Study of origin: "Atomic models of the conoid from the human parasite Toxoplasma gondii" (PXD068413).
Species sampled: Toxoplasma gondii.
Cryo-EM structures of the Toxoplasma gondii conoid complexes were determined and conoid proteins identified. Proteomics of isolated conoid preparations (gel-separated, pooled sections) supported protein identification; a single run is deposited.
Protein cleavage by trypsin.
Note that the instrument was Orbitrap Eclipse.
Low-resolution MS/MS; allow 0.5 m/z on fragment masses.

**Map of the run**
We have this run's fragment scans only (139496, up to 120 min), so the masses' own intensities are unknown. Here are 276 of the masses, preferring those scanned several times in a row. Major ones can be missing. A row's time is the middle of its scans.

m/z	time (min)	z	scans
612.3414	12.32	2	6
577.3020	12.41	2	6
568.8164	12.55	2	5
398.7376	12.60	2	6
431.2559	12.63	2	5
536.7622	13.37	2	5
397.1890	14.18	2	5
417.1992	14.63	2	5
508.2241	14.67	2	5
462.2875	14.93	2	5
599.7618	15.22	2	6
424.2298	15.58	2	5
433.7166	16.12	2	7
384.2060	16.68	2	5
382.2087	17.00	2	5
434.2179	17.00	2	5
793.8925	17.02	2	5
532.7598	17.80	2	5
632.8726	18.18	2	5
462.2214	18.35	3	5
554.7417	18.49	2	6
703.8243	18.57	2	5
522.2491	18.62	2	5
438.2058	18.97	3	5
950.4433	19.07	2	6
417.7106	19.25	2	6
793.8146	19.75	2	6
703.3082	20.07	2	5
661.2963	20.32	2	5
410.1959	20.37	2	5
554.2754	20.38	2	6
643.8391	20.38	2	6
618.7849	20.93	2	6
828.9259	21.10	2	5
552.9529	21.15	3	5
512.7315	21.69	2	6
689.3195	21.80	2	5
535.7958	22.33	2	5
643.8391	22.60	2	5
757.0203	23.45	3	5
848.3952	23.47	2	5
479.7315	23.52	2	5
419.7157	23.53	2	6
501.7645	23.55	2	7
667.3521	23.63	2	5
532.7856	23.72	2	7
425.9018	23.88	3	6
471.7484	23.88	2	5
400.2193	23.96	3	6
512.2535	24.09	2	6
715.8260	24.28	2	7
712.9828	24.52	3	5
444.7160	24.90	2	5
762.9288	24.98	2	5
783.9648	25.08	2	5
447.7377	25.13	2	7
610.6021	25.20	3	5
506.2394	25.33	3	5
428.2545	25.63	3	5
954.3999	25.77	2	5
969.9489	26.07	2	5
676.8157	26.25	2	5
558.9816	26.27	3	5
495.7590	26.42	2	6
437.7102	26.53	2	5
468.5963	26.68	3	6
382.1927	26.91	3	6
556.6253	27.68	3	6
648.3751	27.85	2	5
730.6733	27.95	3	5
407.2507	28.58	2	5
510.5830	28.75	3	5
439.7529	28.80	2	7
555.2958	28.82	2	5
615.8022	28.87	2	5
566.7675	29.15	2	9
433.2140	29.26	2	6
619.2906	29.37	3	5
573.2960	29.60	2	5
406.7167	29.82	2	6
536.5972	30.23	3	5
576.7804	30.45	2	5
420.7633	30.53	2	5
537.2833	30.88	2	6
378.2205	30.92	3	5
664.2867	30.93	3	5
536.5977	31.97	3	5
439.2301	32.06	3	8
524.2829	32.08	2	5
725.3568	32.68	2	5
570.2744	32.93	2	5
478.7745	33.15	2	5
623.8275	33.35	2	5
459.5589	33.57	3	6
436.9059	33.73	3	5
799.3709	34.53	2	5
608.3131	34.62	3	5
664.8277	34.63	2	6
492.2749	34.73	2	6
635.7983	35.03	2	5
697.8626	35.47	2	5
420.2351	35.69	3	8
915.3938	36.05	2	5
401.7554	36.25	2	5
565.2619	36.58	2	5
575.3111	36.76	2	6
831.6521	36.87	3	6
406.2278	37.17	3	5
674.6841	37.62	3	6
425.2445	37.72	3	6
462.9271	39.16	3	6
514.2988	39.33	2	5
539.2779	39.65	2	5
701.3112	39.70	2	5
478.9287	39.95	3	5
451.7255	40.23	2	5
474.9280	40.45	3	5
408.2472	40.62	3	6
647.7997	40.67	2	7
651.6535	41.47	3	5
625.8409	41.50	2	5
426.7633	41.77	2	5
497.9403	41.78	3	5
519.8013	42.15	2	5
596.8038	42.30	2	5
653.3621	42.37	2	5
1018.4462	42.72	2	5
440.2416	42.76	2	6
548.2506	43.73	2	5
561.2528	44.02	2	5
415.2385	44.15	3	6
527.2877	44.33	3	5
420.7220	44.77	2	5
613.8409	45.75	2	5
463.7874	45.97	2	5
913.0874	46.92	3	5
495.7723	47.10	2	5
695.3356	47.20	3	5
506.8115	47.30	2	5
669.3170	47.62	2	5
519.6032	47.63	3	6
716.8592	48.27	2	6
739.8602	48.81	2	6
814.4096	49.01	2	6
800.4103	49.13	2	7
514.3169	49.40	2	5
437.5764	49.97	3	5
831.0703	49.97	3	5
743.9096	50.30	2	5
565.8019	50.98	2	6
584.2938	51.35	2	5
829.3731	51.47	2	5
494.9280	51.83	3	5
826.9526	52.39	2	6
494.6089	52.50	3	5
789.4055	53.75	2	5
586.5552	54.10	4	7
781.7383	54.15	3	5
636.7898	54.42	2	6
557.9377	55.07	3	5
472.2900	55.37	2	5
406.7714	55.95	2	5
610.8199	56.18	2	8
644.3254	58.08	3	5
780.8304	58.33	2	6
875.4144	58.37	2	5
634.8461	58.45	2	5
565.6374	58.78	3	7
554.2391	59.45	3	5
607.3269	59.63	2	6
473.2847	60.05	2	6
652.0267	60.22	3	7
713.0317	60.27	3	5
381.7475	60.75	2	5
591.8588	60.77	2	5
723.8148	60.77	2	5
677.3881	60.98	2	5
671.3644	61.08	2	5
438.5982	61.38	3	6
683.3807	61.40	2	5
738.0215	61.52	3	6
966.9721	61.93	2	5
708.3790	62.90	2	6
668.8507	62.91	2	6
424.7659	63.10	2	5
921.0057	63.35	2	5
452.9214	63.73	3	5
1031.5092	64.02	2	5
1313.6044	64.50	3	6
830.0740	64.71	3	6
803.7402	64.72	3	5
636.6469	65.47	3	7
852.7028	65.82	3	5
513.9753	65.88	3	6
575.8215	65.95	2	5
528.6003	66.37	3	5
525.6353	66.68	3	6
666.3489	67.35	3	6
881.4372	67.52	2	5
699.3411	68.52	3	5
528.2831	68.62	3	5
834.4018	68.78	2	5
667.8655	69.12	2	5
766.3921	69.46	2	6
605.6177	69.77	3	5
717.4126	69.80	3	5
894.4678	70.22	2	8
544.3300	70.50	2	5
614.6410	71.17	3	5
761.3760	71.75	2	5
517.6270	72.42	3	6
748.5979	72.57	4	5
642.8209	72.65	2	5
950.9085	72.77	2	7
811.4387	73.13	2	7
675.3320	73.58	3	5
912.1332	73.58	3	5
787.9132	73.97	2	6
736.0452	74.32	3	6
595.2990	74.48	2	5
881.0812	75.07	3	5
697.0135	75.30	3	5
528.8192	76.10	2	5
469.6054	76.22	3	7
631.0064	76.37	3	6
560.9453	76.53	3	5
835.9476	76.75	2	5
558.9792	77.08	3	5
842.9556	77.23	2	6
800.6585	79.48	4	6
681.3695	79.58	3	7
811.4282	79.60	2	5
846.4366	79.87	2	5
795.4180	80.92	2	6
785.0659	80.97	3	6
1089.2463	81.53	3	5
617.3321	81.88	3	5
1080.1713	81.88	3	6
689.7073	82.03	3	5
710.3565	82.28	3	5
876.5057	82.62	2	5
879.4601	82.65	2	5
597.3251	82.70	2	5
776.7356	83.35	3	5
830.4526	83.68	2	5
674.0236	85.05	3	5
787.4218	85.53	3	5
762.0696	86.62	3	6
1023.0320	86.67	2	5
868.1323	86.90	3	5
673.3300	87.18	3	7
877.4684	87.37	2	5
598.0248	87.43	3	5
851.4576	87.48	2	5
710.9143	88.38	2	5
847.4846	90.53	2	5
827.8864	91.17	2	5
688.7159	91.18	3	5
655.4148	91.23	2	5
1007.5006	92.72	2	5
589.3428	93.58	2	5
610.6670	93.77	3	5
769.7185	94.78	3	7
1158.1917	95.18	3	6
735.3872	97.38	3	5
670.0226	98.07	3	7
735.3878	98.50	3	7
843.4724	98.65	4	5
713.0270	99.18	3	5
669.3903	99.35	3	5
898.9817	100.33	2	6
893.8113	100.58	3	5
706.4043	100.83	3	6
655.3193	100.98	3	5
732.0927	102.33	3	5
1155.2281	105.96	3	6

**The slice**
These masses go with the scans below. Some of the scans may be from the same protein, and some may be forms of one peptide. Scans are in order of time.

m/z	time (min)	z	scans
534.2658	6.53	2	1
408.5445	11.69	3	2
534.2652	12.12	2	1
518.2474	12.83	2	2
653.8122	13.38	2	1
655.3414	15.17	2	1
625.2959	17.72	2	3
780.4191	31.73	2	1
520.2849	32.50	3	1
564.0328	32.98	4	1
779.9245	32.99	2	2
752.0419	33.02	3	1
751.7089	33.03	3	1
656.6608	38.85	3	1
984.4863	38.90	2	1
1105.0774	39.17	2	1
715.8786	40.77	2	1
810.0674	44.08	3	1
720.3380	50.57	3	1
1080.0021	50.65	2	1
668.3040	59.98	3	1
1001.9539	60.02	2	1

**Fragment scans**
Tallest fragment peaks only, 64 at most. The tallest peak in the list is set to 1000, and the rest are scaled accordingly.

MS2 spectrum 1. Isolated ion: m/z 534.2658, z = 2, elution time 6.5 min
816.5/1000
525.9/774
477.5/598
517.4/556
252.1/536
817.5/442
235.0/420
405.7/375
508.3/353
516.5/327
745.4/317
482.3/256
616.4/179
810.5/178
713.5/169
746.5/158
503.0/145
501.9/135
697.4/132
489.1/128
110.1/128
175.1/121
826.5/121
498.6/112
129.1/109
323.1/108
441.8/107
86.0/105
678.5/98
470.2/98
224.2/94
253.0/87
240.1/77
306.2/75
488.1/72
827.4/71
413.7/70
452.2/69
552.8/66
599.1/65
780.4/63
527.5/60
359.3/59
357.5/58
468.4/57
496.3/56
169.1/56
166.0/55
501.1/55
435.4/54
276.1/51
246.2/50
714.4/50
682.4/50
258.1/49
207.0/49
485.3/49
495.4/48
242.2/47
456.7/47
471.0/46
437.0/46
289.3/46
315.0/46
What each peak is:
- L/I immonium, 86.0
- H immonium, 110.1
- y1, 175.1
- a2, 224.2
- b2-NH3, 235.0
- b2, 252.1
- b3-NH3, 306.2
- b3, 323.1
- y3, 359.3
- b4, 452.2
- y8++, 477.5
- y5, 616.4
- y6, 745.4
- y6 M+1, 746.5
- b7, 780.4
- y7, 816.5
- y7 M+1, 817.5
Best candidate: NHAEQEAIR
Chance of being right: 99%
Other possibilities: nothing close

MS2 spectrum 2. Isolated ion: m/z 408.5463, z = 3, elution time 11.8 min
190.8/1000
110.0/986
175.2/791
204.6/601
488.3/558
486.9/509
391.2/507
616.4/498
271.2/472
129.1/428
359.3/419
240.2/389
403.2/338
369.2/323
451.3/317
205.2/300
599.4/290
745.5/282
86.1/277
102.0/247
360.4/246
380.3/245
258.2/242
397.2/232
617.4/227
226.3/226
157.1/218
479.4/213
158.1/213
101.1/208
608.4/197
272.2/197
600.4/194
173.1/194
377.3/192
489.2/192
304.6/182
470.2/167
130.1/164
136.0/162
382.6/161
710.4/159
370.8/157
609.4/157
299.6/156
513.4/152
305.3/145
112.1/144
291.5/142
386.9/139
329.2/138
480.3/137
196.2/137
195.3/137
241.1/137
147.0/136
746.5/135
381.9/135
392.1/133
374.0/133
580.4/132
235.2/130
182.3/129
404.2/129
Against scan 1, the neutral mass is about 156.10 Da heavier. The peaks in common include scan 1's y1, y3, y5 and y6. Shifted by that mass: scan 1's b3 to 479.4 (b4 here), b4 to 608.4 (b5 here).
What each peak is:
- L/I immonium, 86.1
- H immonium, 110.0
- a1, 129.1
- y1, 175.2
- b3++, 204.6
- b4++, 240.2
- b2, 271.2
- y3, 359.3
- b6++, 369.2
- b3-NH3, 391.2
- b3-NH3 M+1, 392.1
- b4, 479.4
- y4, 488.3
- y4 M+1, 489.2
- b5, 608.4
- y5, 616.4
- y5 M+1, 617.4
- y6, 745.5
- y6 M+1, 746.5
Best candidate: RNHAEQEAIR
Chance of being right: 99%
Other possibilities: nothing close

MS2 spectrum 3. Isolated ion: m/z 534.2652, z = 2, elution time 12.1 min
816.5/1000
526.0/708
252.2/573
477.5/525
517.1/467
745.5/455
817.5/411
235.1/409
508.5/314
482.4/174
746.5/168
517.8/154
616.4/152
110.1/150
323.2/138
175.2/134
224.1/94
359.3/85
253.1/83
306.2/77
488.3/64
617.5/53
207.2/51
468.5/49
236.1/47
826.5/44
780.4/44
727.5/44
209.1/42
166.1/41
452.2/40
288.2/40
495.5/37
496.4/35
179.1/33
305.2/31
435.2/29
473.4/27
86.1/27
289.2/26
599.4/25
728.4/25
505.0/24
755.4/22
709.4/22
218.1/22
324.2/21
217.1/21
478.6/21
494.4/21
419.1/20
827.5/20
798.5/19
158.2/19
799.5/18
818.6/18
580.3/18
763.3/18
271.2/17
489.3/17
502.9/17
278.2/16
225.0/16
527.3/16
Same precursor as scan 1, but 6 min later. Shared peaks include that scan's b4, b7, y1, y3, y5, y6, y7 and y8++.
What each peak is:
- L/I immonium, 86.1
- H immonium, 110.1
- y1, 175.2
- a2, 224.1
- b2-NH3, 235.1
- b2, 252.2
- y2, 288.2
- b3-H2O, 305.2
- b3-NH3, 306.2
- b3, 323.2
- y3, 359.3
- b4-NH3, 435.2
- b4, 452.2
- y8++, 477.5
- y4, 488.3
- y4 M+1, 489.3
- b5, 580.3
- y5-NH3, 599.4
- y5, 616.4
- y5 M+1, 617.5
- b6, 709.4
- y6-H2O, 727.5
- y6, 745.5
- y6 M+1, 746.5
- b7, 780.4
- y7-H2O, 798.5
- y7, 816.5
- y7 M+1, 817.5
Best candidate: NHAEQEAIR
Chance of being right: 99%
Other possibilities: nothing close

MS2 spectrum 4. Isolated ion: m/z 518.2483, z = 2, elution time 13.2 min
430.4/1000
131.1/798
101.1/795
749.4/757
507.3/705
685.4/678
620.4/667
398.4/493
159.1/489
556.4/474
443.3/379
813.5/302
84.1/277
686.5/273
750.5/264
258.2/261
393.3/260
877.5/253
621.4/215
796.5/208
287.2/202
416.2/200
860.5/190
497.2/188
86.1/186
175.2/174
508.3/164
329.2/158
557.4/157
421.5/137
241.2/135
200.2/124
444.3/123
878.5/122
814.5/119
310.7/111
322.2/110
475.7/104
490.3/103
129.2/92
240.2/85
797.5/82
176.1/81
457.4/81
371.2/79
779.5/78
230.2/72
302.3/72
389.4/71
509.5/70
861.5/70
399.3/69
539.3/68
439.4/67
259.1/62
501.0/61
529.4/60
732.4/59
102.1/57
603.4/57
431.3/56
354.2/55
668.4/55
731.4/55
What each peak is:
- L/I immonium, 86.1
- a2, 131.1
- b2, 159.1
- y1, 175.2
- b3, 287.2
- y5++, 310.7
- y2, 322.2
- y3, 393.3
- b4, 416.2
- y7++, 439.4
- y4-NH3, 490.3
- y4, 507.3
- y4 M+1, 508.3
- b5, 529.4
- y5-NH3, 603.4
- y5, 620.4
- y5 M+1, 621.4
- y6-H2O, 731.4
- y6-NH3, 732.4
- y6, 749.4
- y6 M+1, 750.5
- y7, 877.5
- y7 M+1, 878.5
Best candidate: SAQELNAM(ox)R
Chance of being right: 99%
Other possibilities: nothing close

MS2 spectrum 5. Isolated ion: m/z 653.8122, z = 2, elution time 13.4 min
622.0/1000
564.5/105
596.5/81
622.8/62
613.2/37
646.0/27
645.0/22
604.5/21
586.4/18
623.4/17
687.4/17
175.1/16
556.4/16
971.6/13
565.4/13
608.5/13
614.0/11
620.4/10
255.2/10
What each peak is:
- y1, 175.1
- b2-NH3, 255.2
- y10++, 596.5
- p-H2O++, 645.0
- b6, 687.4
Best candidate: DRSAQELNAM(ox)R
Chance of being right: 90%
Other possibilities: nothing close

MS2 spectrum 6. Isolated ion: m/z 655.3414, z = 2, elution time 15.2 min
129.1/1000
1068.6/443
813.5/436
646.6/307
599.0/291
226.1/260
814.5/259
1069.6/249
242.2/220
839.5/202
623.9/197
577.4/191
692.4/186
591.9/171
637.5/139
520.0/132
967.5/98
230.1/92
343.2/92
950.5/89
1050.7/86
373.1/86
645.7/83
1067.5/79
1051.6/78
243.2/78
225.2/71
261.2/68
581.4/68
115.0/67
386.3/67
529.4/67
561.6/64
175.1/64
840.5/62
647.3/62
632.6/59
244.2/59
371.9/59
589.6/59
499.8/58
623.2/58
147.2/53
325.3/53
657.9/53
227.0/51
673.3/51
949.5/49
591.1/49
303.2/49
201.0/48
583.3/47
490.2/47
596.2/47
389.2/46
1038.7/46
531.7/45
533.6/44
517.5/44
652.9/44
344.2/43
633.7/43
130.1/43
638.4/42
What each peak is:
- y1-H2O, 129.1
- y1, 147.2
- b2-NH3, 225.2
- b2, 242.2
- y2, 261.2
- b3-H2O, 325.3
- b3, 343.2
- y3, 389.2
- y5, 577.4
- y10++, 599.0
- p-H2O++, 646.6
- y6, 692.4
- y7, 839.5
- y7 M+1, 840.5
- y8-H2O, 949.5
- y8-NH3, 950.5
- y8, 967.5
- y9, 1068.6
- y9 M+1, 1069.6
Best candidate: LKTQFDSTQNK
Chance of being right: 99%
Other possibilities: nothing close

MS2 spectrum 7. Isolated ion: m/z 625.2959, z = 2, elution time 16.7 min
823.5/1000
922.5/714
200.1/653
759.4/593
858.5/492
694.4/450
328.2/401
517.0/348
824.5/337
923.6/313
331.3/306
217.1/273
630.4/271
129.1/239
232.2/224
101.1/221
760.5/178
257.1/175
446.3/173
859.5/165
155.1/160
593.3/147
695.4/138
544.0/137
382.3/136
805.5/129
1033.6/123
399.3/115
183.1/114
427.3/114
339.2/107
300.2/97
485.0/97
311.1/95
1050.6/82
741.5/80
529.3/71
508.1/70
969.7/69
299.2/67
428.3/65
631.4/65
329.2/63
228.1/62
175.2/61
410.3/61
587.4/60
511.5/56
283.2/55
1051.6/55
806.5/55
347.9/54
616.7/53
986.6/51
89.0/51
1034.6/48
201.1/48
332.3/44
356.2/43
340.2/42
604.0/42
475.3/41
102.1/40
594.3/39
What each peak is:
- a2, 101.1
- b2, 129.1
- y1, 175.2
- b3-NH3, 183.1
- b3, 200.1
- y2, 232.2
- a4, 300.2
- b4-NH3, 311.1
- b4, 328.2
- y3, 331.3
- y6++, 347.9
- a5, 399.3
- b5-NH3, 410.3
- b5, 427.3
- y4, 446.3
- y9-H2O++, 517.0
- y5, 593.3
- y5 M+1, 594.3
- y6, 694.4
- y6 M+1, 695.4
- y7-H2O, 805.5
- y7, 823.5
- y7 M+1, 824.5
- y8, 922.5
- y8 M+1, 923.6
- y9-NH3, 1033.6
- y9-NH3 M+1, 1034.6
- y9, 1050.6
- y9 M+1, 1051.6
Best candidate: AGAQVETM(ox)DVGR
Chance of being right: 99%
Other possibilities: nothing close

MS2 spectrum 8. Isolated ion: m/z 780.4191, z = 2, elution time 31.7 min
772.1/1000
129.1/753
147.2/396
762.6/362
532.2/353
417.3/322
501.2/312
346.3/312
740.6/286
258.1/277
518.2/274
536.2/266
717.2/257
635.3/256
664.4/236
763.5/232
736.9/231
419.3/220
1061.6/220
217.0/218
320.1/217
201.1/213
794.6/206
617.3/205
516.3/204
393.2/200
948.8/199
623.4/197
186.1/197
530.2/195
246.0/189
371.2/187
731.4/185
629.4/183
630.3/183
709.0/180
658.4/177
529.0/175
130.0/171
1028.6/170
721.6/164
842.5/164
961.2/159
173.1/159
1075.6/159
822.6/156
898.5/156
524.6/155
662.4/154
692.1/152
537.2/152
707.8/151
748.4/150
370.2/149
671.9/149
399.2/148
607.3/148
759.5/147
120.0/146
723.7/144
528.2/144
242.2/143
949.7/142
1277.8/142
What each peak is:
- y1-H2O, 129.1
- y1, 147.2
- b2, 242.2
- y2-NH3, 258.1
- y3, 346.3
- b3, 370.2
- y4-H2O, 399.2
- y4, 417.3
- y5, 532.2
- b8-NH3, 898.5
- b9, 1028.6
- y10, 1061.6
Best candidate: KLQELSESLN(deam)AAQK
Chance of being right: 90%
Other possibilities: nothing close

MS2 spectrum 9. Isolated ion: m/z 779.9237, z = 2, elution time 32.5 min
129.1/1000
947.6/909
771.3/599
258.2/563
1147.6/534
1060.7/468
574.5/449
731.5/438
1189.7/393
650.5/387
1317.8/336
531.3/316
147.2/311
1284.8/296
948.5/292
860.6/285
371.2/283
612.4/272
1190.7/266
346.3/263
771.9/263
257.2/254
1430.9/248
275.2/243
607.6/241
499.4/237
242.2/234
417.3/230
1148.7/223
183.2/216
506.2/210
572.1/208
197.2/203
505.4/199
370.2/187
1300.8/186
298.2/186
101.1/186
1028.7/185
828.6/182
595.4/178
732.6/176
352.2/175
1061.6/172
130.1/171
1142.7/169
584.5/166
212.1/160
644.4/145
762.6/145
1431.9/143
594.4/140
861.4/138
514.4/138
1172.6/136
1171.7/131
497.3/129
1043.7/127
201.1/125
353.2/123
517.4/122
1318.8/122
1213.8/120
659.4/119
Compared with scan 8, the neutral mass is about 0.99 Da lighter. The peaks in common include that scan's b2, b3, b9, y1, y3 and y4.
What each peak is:
- a1, 101.1
- y1-H2O, 129.1
- y1, 147.2
- b2, 242.2
- y2-H2O, 257.2
- y2, 275.2
- y3, 346.3
- b3, 370.2
- y4, 417.3
- b4, 499.4
- y5-NH3, 514.4
- y5, 531.3
- b10++, 572.1
- a5, 584.5
- b5-H2O, 594.4
- b5-NH3 or y11++, 595.4
- b11++, 607.6
- b5, 612.4
- y6, 644.4
- y12-H2O++, 650.5
- y12++, 659.4
- y7, 731.5
- y7 M+1, 732.6
- p-H2O++, 771.3
- b7, 828.6
- y8, 860.6
- y8 M+1, 861.4
- y9, 947.6
- y9 M+1, 948.5
- b9, 1028.7
- y10-NH3, 1043.7
- y10, 1060.7
- y10 M+1, 1061.6
- b10, 1142.7
- y11-NH3, 1172.6
- y11, 1189.7
- y11 M+1, 1190.7
- b11, 1213.8
- b12, 1284.8
- y12, 1317.8
- y12 M+1, 1318.8
- y13, 1430.9
- y13 M+1, 1431.9
Best candidate: KLQELSESLNAAQK
Chance of being right: 99%
Other possibilities: nothing close

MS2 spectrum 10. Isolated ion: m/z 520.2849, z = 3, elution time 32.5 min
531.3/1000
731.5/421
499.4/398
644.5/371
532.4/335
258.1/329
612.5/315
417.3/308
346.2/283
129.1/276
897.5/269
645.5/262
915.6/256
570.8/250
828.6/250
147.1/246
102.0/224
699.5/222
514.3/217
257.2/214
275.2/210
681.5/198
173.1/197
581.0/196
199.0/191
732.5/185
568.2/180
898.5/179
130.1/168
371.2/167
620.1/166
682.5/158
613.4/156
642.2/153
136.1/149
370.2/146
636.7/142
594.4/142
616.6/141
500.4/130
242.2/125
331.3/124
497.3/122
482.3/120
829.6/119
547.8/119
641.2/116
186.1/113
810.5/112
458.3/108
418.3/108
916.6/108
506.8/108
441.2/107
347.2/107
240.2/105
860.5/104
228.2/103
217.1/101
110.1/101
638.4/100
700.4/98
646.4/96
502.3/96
Same neutral mass as scan 9, at another charge and at about the same time. Recurring here: that scan's y1, y2, y3, y4, y5, y6, y7 and y8.
What each peak is:
- y1-H2O, 129.1
- y1, 147.1
- b2, 242.2
- y2, 275.2
- y3, 346.2
- y4, 417.3
- y4 M+1, 418.3
- b8++, 458.3
- b4-NH3, 482.3
- b4, 499.4
- b4 M+1, 500.4
- y5, 531.3
- y5 M+1, 532.4
- b5-H2O, 594.4
- b5, 612.5
- b5 M+1, 613.4
- y6, 644.5
- b6-H2O, 681.5
- b6, 699.5
- b6 M+1, 700.4
- y7, 731.5
- y7 M+1, 732.5
- b7-H2O, 810.5
- b7, 828.6
- b7 M+1, 829.6
- y8, 860.5
- b8-H2O, 897.5
- b8-H2O M+1, 898.5
- b8, 915.6
- b8 M+1, 916.6
Best candidate: KLQELSESLNAAQK
Chance of being right: 99%
Other possibilities: nothing close

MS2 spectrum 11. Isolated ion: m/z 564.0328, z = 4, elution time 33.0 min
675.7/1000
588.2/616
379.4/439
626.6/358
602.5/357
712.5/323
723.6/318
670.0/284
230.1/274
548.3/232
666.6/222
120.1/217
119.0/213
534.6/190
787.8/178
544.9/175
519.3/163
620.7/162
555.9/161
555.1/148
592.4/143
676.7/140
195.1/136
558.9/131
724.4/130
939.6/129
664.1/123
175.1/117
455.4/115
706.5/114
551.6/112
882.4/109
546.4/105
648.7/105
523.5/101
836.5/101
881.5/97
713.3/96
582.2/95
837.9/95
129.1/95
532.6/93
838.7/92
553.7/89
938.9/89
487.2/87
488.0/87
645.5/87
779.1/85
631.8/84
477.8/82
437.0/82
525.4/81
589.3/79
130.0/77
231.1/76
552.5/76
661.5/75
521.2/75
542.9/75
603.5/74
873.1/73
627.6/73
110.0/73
What each peak is:
- F immonium, 120.1
- y1, 175.1
- b2, 230.1
- y6++, 379.4
- y7++, 437.0
- y9-H2O++, 542.9
- y9++, 551.6
- y15+++, 588.2
- y10++, 602.5
- y16+++, 626.6
- y11++, 666.6
- y17+++, 675.7
- y12++, 723.6
- y13++, 787.8
- y14++, 837.9
- y15++, 881.5
- y16++, 938.9
Best candidate: TQFDSTQNKTETDIALRER
Chance of being right: 99%
Other possibilities: nothing close

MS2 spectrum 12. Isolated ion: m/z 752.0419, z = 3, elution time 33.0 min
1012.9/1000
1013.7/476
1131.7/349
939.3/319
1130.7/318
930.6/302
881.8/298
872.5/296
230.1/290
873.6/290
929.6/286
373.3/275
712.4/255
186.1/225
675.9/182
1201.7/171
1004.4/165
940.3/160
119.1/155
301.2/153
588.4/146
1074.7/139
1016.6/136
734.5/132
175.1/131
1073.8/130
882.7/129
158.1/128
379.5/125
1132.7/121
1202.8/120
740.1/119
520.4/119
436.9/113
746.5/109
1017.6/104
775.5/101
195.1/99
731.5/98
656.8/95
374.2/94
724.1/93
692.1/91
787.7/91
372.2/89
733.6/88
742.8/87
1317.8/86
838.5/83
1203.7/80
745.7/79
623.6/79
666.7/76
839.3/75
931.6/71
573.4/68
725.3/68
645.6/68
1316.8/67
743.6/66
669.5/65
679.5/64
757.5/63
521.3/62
Compared with scan 11, the neutral mass is about 1.00 Da heavier. Recurring here: scan 11's y1, y6++, y7++, y11++, y15++, y15+++, y16++ and y17+++.
What each peak is:
- y1-NH3, 158.1
- y1, 175.1
- b2, 230.1
- y6++, 379.5
- y7++, 436.9
- y4, 573.4
- y15+++, 588.4
- y11++, 666.7
- y17+++, 675.9
- b12++, 692.1
- y12++, 724.1
- y6, 757.5
- y14++, 838.5
- y7, 872.5
- y15++, 881.8
- y16-H2O++, 930.6
- y16++, 939.3
- y17++, 1012.9
Best candidate: TQFDSTQN(deam)KTETDIALRER
Chance of being right: 50%
Other possibilities: TQFDSTQNKTETDIALRER picked at isotope +1 (35%); none of these (15%)
Either deamidation, or the instrument picked a heavier isotope.

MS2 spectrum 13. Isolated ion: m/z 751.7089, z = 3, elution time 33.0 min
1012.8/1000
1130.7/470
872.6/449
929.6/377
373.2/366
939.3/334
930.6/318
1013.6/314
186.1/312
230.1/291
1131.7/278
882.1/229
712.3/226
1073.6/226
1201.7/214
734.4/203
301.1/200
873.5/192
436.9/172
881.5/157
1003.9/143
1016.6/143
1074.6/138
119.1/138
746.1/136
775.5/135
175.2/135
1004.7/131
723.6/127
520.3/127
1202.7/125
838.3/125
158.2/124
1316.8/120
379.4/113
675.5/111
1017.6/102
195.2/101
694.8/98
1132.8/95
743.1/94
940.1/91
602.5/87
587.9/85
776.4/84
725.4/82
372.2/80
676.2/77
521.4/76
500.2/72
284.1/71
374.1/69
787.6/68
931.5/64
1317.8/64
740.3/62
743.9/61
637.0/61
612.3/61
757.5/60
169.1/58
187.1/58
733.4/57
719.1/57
The same neutral mass as scan 11, at another charge and at about the same time. Shared peaks include scan 11's y7++, y10++, y12++, y13++, y14++, y15++, y16++ and y17+++.
What each peak is:
- y1-NH3, 158.2
- y1, 175.2
- b2, 230.1
- y6++, 379.4
- y7++, 436.9
- y10++, 602.5
- y17+++, 675.5
- y12++, 723.6
- p-H2O+++, 746.1
- y6, 757.5
- y13++, 787.6
- y14++, 838.3
- y7, 872.6
- y7 M+1, 873.5
- y15++, 881.5
- y16++, 939.3
- y17++, 1012.8
Best candidate: TQFDSTQNKTETDIALRER
Chance of being right: 99%
Other possibilities: nothing close

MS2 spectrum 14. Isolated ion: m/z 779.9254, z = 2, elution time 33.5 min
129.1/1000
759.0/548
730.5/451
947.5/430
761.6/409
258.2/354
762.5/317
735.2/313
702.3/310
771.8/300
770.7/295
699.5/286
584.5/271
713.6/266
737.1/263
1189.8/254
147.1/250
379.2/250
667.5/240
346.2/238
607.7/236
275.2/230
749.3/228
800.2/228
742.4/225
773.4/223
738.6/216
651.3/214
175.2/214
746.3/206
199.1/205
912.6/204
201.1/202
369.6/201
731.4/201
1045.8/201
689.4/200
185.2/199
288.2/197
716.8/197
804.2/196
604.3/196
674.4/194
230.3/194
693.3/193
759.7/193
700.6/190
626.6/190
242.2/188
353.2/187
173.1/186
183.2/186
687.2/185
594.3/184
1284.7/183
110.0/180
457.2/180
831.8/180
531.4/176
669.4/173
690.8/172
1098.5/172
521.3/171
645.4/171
Same neutral mass as scan 10, at another charge. The peaks in common include scan 10's b2, b6, y1, y2, y3 and y5.
What each peak is:
- y1-H2O, 129.1
- y1, 147.1
- b2, 242.2
- y2-NH3, 258.2
- y2, 275.2
- y3, 346.2
- b3-NH3, 353.2
- y5, 531.4
- a5, 584.5
- b6, 699.5
- y9, 947.5
- b12, 1284.7
Best candidate: KLQELSESLNAAQK
Chance of being right: 99%
Other possibilities: nothing close

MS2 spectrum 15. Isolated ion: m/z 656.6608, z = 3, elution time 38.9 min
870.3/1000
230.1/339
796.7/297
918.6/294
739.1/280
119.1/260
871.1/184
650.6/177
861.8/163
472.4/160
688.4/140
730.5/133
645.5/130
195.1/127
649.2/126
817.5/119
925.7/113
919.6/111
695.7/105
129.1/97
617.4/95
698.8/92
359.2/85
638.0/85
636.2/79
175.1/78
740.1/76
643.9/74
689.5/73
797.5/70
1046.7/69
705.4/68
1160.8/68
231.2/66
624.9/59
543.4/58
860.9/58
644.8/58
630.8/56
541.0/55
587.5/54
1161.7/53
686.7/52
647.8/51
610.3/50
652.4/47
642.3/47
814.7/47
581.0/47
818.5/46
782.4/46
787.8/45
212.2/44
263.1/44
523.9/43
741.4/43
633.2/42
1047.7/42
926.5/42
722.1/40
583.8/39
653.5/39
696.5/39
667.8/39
Compared with scan 11, the neutral mass is about 285.14 Da lighter. Shared peaks include that scan's b2 and y1. Moved by the same mass, divided by the ion's charge: scan 11's y11++ to 523.9 (y9++ here), y12++ to 581.0 (y10++ here), y14++ to 695.7 (y12++ here), y15++ to 739.1 (y13++ here).
What each peak is:
- y1, 175.1
- b2-H2O, 212.2
- b2, 230.1
- y3 or b3-H2O, 359.2
- y4, 472.4
- y9++, 523.9
- y10++, 581.0
- y5, 587.5
- y6, 688.4
- y6 M+1, 689.5
- y12++, 695.7
- y13++, 739.1
- y14++ or b14-H2O++, 796.7
- y7, 817.5
- y7 M+1, 818.5
- y15++, 870.3
- y8, 918.6
- y8 M+1, 919.6
- y9, 1046.7
- y9 M+1, 1047.7
- y10, 1160.8
- y10 M+1, 1161.7
Best candidate: TQFDSTQNKTETDIALR
Chance of being right: 99%
Other possibilities: nothing close

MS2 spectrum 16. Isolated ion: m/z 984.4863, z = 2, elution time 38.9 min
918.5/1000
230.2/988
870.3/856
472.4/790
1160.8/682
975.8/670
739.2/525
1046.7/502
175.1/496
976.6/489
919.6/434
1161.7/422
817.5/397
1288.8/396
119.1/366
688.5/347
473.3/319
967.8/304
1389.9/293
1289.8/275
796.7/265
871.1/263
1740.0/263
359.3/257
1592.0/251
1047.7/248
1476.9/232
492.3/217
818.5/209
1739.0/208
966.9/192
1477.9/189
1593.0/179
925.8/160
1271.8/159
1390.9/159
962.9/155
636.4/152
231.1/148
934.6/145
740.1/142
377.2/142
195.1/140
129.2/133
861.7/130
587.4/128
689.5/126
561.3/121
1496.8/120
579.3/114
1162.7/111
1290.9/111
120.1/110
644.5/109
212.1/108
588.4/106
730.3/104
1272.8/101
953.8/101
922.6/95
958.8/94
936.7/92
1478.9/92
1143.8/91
The same neutral mass as scan 15, at another charge and at about the same time. Recurring here: that scan's y5, y6, y7, y8, y9, y10, y13++ and y15++.
What each peak is:
- F immonium, 120.1
- y1, 175.1
- b2-H2O, 212.1
- b2, 230.2
- y3, 359.3
- b3, 377.2
- y4, 472.4
- y4 M+1, 473.3
- b4, 492.3
- b5-H2O, 561.3
- b5, 579.3
- y5, 587.4
- y6, 688.5
- y6 M+1, 689.5
- y13++, 739.2
- y14++ or b14-H2O++, 796.7
- y7, 817.5
- y7 M+1, 818.5
- y15++, 870.3
- y8, 918.5
- y8 M+1, 919.6
- b8, 922.6
- p-H2O++, 975.8
- y9, 1046.7
- y9 M+1, 1047.7
- y10-NH3, 1143.8
- y10, 1160.8
- y10 M+1, 1161.7
- y11-NH3, 1271.8
- y11-NH3 M+1, 1272.8
- y11, 1288.8
- y11 M+1, 1289.8
- y12, 1389.9
- y12 M+1, 1390.9
- y13, 1476.9
- y13 M+1, 1477.9
- b13, 1496.8
- y14, 1592.0
- y14 M+1, 1593.0
- y15, 1739.0
- y15 M+1, 1740.0
Best candidate: TQFDSTQNKTETDIALR
Chance of being right: 99%
Other possibilities: nothing close

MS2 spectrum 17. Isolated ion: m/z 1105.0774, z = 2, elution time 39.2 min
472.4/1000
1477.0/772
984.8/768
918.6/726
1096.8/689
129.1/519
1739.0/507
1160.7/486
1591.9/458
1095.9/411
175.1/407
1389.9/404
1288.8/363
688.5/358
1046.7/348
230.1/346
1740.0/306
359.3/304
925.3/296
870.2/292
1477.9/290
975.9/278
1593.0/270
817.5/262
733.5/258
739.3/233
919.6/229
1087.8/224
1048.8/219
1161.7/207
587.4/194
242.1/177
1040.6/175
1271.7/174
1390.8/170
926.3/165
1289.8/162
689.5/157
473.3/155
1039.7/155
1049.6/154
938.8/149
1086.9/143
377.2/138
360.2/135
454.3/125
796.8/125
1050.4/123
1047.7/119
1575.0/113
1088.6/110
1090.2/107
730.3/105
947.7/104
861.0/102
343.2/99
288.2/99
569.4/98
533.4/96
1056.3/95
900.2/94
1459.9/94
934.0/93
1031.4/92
Relative to scan 15, this peptide measures about 241.18 Da heavier. Shared peaks include scan 15's y5, y6, y7, y8, y9, y10, y13++ and y15++.
What each peak is:
- y1, 175.1
- b2, 242.1
- y2, 288.2
- b3, 343.2
- y3, 359.3
- b4-NH3, 454.3
- y4, 472.4
- y4 M+1, 473.3
- y5-H2O, 569.4
- y5, 587.4
- y6, 688.5
- y6 M+1, 689.5
- b6, 733.5
- y13++, 739.3
- y14++, 796.8
- y7, 817.5
- y15++, 870.2
- y8, 918.6
- y8 M+1, 919.6
- y16++, 934.0
- y17++, 984.8
- y18-H2O++, 1039.7
- y9, 1046.7
- y9 M+1, 1047.7
- y18++, 1048.8
- p-H2O++, 1095.9
- y10, 1160.7
- y10 M+1, 1161.7
- y11-NH3, 1271.7
- y11, 1288.8
- y11 M+1, 1289.8
- y12, 1389.9
- y12 M+1, 1390.8
- y13-NH3, 1459.9
- y13, 1477.0
- y13 M+1, 1477.9
- y14, 1591.9
- y14 M+1, 1593.0
- y15, 1739.0
- y15 M+1, 1740.0
Best candidate: LKTQFDSTQNKTETDIALR
Chance of being right: 99%
Other possibilities: nothing close

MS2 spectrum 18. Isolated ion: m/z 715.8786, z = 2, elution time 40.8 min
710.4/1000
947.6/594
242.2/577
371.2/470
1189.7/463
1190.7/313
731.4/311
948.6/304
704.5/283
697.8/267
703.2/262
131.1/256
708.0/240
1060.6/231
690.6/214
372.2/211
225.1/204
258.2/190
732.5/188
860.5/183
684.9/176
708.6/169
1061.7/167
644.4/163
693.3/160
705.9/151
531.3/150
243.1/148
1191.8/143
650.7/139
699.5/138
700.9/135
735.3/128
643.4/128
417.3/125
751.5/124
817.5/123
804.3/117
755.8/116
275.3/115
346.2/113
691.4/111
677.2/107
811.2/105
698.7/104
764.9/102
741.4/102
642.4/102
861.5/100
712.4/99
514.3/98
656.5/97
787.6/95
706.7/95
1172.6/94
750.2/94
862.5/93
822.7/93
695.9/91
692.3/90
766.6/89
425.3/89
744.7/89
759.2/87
Against scan 9, the neutral mass is about 128.09 Da lighter. Shared peaks include scan 9's y4, y5, y6, y7, y8, y9, y10 and y11. Moved by the same mass: that scan's b3 to 242.2 (b2 here), b4 to 371.2 (b3 here).
What each peak is:
- b2-NH3, 225.1
- b2, 242.2
- y2-NH3, 258.2
- y2, 275.3
- y3, 346.2
- b3, 371.2
- y4, 417.3
- y5-NH3, 514.3
- y5, 531.3
- y6, 644.4
- y7, 731.4
- y7 M+1, 732.5
- y8, 860.5
- y8 M+1, 861.5
- y9, 947.6
- y9 M+1, 948.6
- y10, 1060.6
- y10 M+1, 1061.7
- y11-NH3, 1172.6
- y11, 1189.7
- y11 M+1, 1190.7
Best candidate: LQELSESLNAAQK
Chance of being right: 99%
Other possibilities: nothing close

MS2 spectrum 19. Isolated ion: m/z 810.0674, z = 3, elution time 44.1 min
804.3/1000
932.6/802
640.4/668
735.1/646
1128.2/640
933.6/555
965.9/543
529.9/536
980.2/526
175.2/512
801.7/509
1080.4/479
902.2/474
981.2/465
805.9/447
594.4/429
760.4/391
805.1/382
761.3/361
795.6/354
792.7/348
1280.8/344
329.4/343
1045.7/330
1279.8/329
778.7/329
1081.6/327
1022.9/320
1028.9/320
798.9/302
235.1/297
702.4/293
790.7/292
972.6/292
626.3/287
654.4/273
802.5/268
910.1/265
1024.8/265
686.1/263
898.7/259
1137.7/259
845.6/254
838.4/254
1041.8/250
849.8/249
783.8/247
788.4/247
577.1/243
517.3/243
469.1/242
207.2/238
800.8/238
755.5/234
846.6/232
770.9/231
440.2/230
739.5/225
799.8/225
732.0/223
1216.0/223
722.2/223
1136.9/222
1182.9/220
What each peak is:
- y1, 175.2
- y4++, 329.4
- y8++, 529.9
- y9++, 594.4
- b5, 626.3
- b12++, 686.1
- y11++, 702.4
- p-H2O+++, 804.3
- y15++, 902.2
- y16++, 965.9
- y17++, 1022.9
- y18++, 1080.4
Best candidate: IRDLQQTVASEESQGEYYRR
Chance of being right: 90%
Other possibilities: nothing close

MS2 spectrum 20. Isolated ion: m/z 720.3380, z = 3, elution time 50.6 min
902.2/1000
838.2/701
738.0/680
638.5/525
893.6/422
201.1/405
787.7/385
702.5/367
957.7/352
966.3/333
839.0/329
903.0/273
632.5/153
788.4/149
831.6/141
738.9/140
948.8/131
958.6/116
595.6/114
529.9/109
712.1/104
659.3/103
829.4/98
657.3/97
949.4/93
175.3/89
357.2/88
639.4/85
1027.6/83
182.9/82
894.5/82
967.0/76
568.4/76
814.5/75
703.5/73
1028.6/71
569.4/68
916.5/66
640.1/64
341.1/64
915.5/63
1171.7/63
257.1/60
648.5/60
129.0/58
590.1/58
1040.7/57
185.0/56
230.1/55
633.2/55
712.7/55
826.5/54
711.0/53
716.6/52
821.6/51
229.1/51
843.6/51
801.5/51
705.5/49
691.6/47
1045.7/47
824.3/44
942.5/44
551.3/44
Compared with scan 19, the neutral mass is about 269.19 Da lighter. The peaks in common include that scan's y1, y8++, y11++, y15++ and y16++. Shifted by that mass, divided by the ion's charge: scan 19's b5 to 357.2 (b3 here), b12++ to 551.3 (b10++ here).
What each peak is:
- y1, 175.3
- a2, 201.1
- b2, 229.1
- b3, 357.2
- y8++, 529.9
- b10++, 551.3
- y4, 657.3
- y10++ or b12++, 659.3
- y11++, 702.5
- y12++, 738.0
- y13++, 787.7
- b15-H2O++, 824.3
- y14++, 838.2
- y15++, 902.2
- y16++, 966.3
Best candidate: DLQQTVASEESQGEYYRR
Chance of being right: 99%
Other possibilities: nothing close

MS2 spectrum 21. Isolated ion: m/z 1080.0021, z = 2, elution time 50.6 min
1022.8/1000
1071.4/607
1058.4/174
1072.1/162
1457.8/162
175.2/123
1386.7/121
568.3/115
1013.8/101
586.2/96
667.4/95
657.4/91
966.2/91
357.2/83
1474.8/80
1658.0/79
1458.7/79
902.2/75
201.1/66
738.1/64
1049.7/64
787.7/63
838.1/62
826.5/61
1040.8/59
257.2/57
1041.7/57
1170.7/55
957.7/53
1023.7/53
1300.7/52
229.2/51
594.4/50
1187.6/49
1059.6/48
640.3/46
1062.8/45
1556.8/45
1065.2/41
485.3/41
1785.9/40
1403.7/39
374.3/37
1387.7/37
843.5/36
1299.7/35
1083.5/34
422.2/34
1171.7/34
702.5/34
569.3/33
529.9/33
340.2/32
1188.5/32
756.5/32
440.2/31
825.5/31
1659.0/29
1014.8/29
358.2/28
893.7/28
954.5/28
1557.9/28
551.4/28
The same neutral mass as scan 20, in a different charge state and at about the same time. Shared peaks include scan 20's b2, b3, y1, y4, y11++, y14++, y15++ and y16++.
What each peak is:
- y1, 175.2
- a2, 201.1
- b2, 229.2
- b3-NH3, 340.2
- b3, 357.2
- b3 M+1, 358.2
- b4, 485.3
- b5-H2O, 568.3
- b5, 586.2
- y9++, 594.4
- y4-NH3, 640.3
- y4, 657.4
- b6-H2O, 667.4
- y11++, 702.5
- b7, 756.5
- y14++, 838.1
- y15++, 902.2
- y16++, 966.2
- y17-H2O++, 1013.8
- y17++, 1022.8
- y8, 1058.4
- p-H2O++, 1071.4
- b10-H2O, 1083.5
- y9, 1187.6
- y11-NH3, 1386.7
- y11-NH3 M+1, 1387.7
- y11, 1403.7
- y12-NH3, 1457.8
- y12-NH3 M+1, 1458.7
- y13-NH3, 1556.8
- y13-NH3 M+1, 1557.9
- y15-NH3, 1785.9
Best candidate: DLQQTVASEESQGEYYRR
Chance of being right: 99%
Other possibilities: nothing close

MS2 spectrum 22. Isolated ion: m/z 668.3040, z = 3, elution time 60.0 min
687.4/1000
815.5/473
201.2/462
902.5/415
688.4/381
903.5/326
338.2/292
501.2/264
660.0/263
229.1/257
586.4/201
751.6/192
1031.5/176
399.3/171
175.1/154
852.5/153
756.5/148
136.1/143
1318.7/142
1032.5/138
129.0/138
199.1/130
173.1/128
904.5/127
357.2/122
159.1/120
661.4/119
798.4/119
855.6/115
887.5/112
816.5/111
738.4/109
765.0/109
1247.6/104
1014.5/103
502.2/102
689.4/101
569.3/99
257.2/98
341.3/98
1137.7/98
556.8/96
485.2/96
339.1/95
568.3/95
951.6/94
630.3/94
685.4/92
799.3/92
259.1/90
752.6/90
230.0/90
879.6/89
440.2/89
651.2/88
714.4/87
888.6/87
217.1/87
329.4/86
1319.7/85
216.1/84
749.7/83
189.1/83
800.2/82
Relative to scan 21, this peptide measures about 156.10 Da lighter. Recurring here: that scan's b2, b3, b4, b5, b7 and y1. Shifted by that mass: scan 21's y4 to 501.2 (y3 here), y8 to 902.5 (y7 here), y9 to 1031.5 (y8 here), y11 to 1247.6 (y10 here).
What each peak is:
- Y immonium, 136.1
- y1, 175.1
- a2, 201.2
- b2, 229.1
- y2, 338.2
- b3, 357.2
- b4, 485.2
- y3, 501.2
- y3 M+1, 502.2
- b5-H2O, 568.3
- b5, 586.4
- y4, 630.3
- y11++, 660.0
- b6, 685.4
- y5, 687.4
- y5 M+1, 688.4
- b7-H2O, 738.4
- b7, 756.5
- y6-NH3, 798.4
- y6, 815.5
- y6 M+1, 816.5
- y7, 902.5
- y8-NH3, 1014.5
- y8, 1031.5
- y8 M+1, 1032.5
- y10, 1247.6
- y11, 1318.7
- y11 M+1, 1319.7
Best candidate: DLQQTVASEESQGEYYR
Chance of being right: 99%
Other possibilities: nothing close

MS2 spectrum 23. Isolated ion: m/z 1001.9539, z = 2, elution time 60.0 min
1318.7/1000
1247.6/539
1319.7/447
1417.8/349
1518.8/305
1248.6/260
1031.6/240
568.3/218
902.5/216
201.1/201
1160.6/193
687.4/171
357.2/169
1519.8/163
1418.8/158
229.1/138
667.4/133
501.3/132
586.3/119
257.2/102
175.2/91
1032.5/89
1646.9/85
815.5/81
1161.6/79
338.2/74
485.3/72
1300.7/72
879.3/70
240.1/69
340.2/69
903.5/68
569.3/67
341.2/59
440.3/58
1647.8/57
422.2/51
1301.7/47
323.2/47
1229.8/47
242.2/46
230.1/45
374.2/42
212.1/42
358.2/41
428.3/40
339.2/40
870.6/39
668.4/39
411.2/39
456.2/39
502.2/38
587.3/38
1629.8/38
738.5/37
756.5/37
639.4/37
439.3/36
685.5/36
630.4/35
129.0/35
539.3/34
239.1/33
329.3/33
The same neutral mass as scan 22, in a different charge state and at about the same time. Shared peaks include that scan's y3, y4, y5, y6, y7, y8, y10 and y11.
What each peak is:
- y1, 175.2
- a2, 201.1
- b2, 229.1
- a3, 329.3
- y2, 338.2
- b3-NH3, 340.2
- b3, 357.2
- b3 M+1, 358.2
- b4, 485.3
- y3, 501.3
- y3 M+1, 502.2
- b5-H2O, 568.3
- b5, 586.3
- b5 M+1, 587.3
- y4, 630.4
- b6-H2O, 667.4
- b6, 685.5
- y5, 687.4
- b7-H2O, 738.5
- b7, 756.5
- y6, 815.5
- y7, 902.5
- y7 M+1, 903.5
- y8, 1031.6
- y8 M+1, 1032.5
- y9, 1160.6
- y9 M+1, 1161.6
- y10-H2O, 1229.8
- y10, 1247.6
- y10 M+1, 1248.6
- y11-H2O, 1300.7
- y11, 1318.7
- y11 M+1, 1319.7
- y12, 1417.8
- y12 M+1, 1418.8
- y13, 1518.8
- y13 M+1, 1519.8
- y14-NH3, 1629.8
- y14, 1646.9
Best candidate: DLQQTVASEESQGEYYR
Chance of being right: 99%
Other possibilities: nothing close

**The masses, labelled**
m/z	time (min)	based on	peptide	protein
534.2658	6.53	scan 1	NHAEQEAIR	Uncharacterized protein (A0A7J6KA61)
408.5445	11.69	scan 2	RNHAEQEAIR	Uncharacterized protein (A0A7J6KA61)
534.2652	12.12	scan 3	NHAEQEAIR	Uncharacterized protein (A0A7J6KA61)
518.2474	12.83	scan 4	SAQELNAM(ox)R	Uncharacterized protein (A0A7J6KA61)
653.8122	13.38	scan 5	DRSAQELNAM(ox)R	Uncharacterized protein (A0A7J6KA61)
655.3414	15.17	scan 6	LKTQFDSTQNK	Uncharacterized protein (A0A7J6KA61)
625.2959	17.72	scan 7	AGAQVETM(ox)DVGR	Uncharacterized protein (A0A7J6KA61)
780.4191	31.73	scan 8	KLQELSESLN(deam)AAQK	Uncharacterized protein (A0A7J6KA61)
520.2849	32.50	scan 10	KLQELSESLNAAQK	Uncharacterized protein (A0A7J6KA61)
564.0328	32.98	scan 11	TQFDSTQNKTETDIALRER	Uncharacterized protein (A0A7J6KA61)
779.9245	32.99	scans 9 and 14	KLQELSESLNAAQK	Uncharacterized protein (A0A7J6KA61)
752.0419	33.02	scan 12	TQFDSTQN(deam)KTETDIALRER (uncertain)	Uncharacterized protein (A0A7J6KA61)
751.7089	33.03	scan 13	TQFDSTQNKTETDIALRER	Uncharacterized protein (A0A7J6KA61)
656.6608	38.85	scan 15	TQFDSTQNKTETDIALR	Uncharacterized protein (A0A7J6KA61)
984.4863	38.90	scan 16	TQFDSTQNKTETDIALR	Uncharacterized protein (A0A7J6KA61)
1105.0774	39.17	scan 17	LKTQFDSTQNKTETDIALR	Uncharacterized protein (A0A7J6KA61)
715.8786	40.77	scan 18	LQELSESLNAAQK	Uncharacterized protein (A0A7J6KA61)
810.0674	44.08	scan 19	IRDLQQTVASEESQGEYYRR	Uncharacterized protein (A0A7J6KA61)
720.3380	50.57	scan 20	DLQQTVASEESQGEYYRR	Uncharacterized protein (A0A7J6KA61)
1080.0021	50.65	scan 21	DLQQTVASEESQGEYYRR	Uncharacterized protein (A0A7J6KA61)
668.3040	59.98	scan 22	DLQQTVASEESQGEYYR	Uncharacterized protein (A0A7J6KA61)
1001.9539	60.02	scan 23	DLQQTVASEESQGEYYR	Uncharacterized protein (A0A7J6KA61)

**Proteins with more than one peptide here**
- Scans 1, 2, 3, 4, 5, 6, 7, 8, 9, 10, 11, 12, 13, 14, 15, 16, 17, 18, 19, 20, 21, 22 and 23: 14 peptides of Uncharacterized protein (TGRH88_031650, A0A7J6KA61). These scans cover residues 338-357, 369-403, 406-416 and 433-454 of its 1232 residues.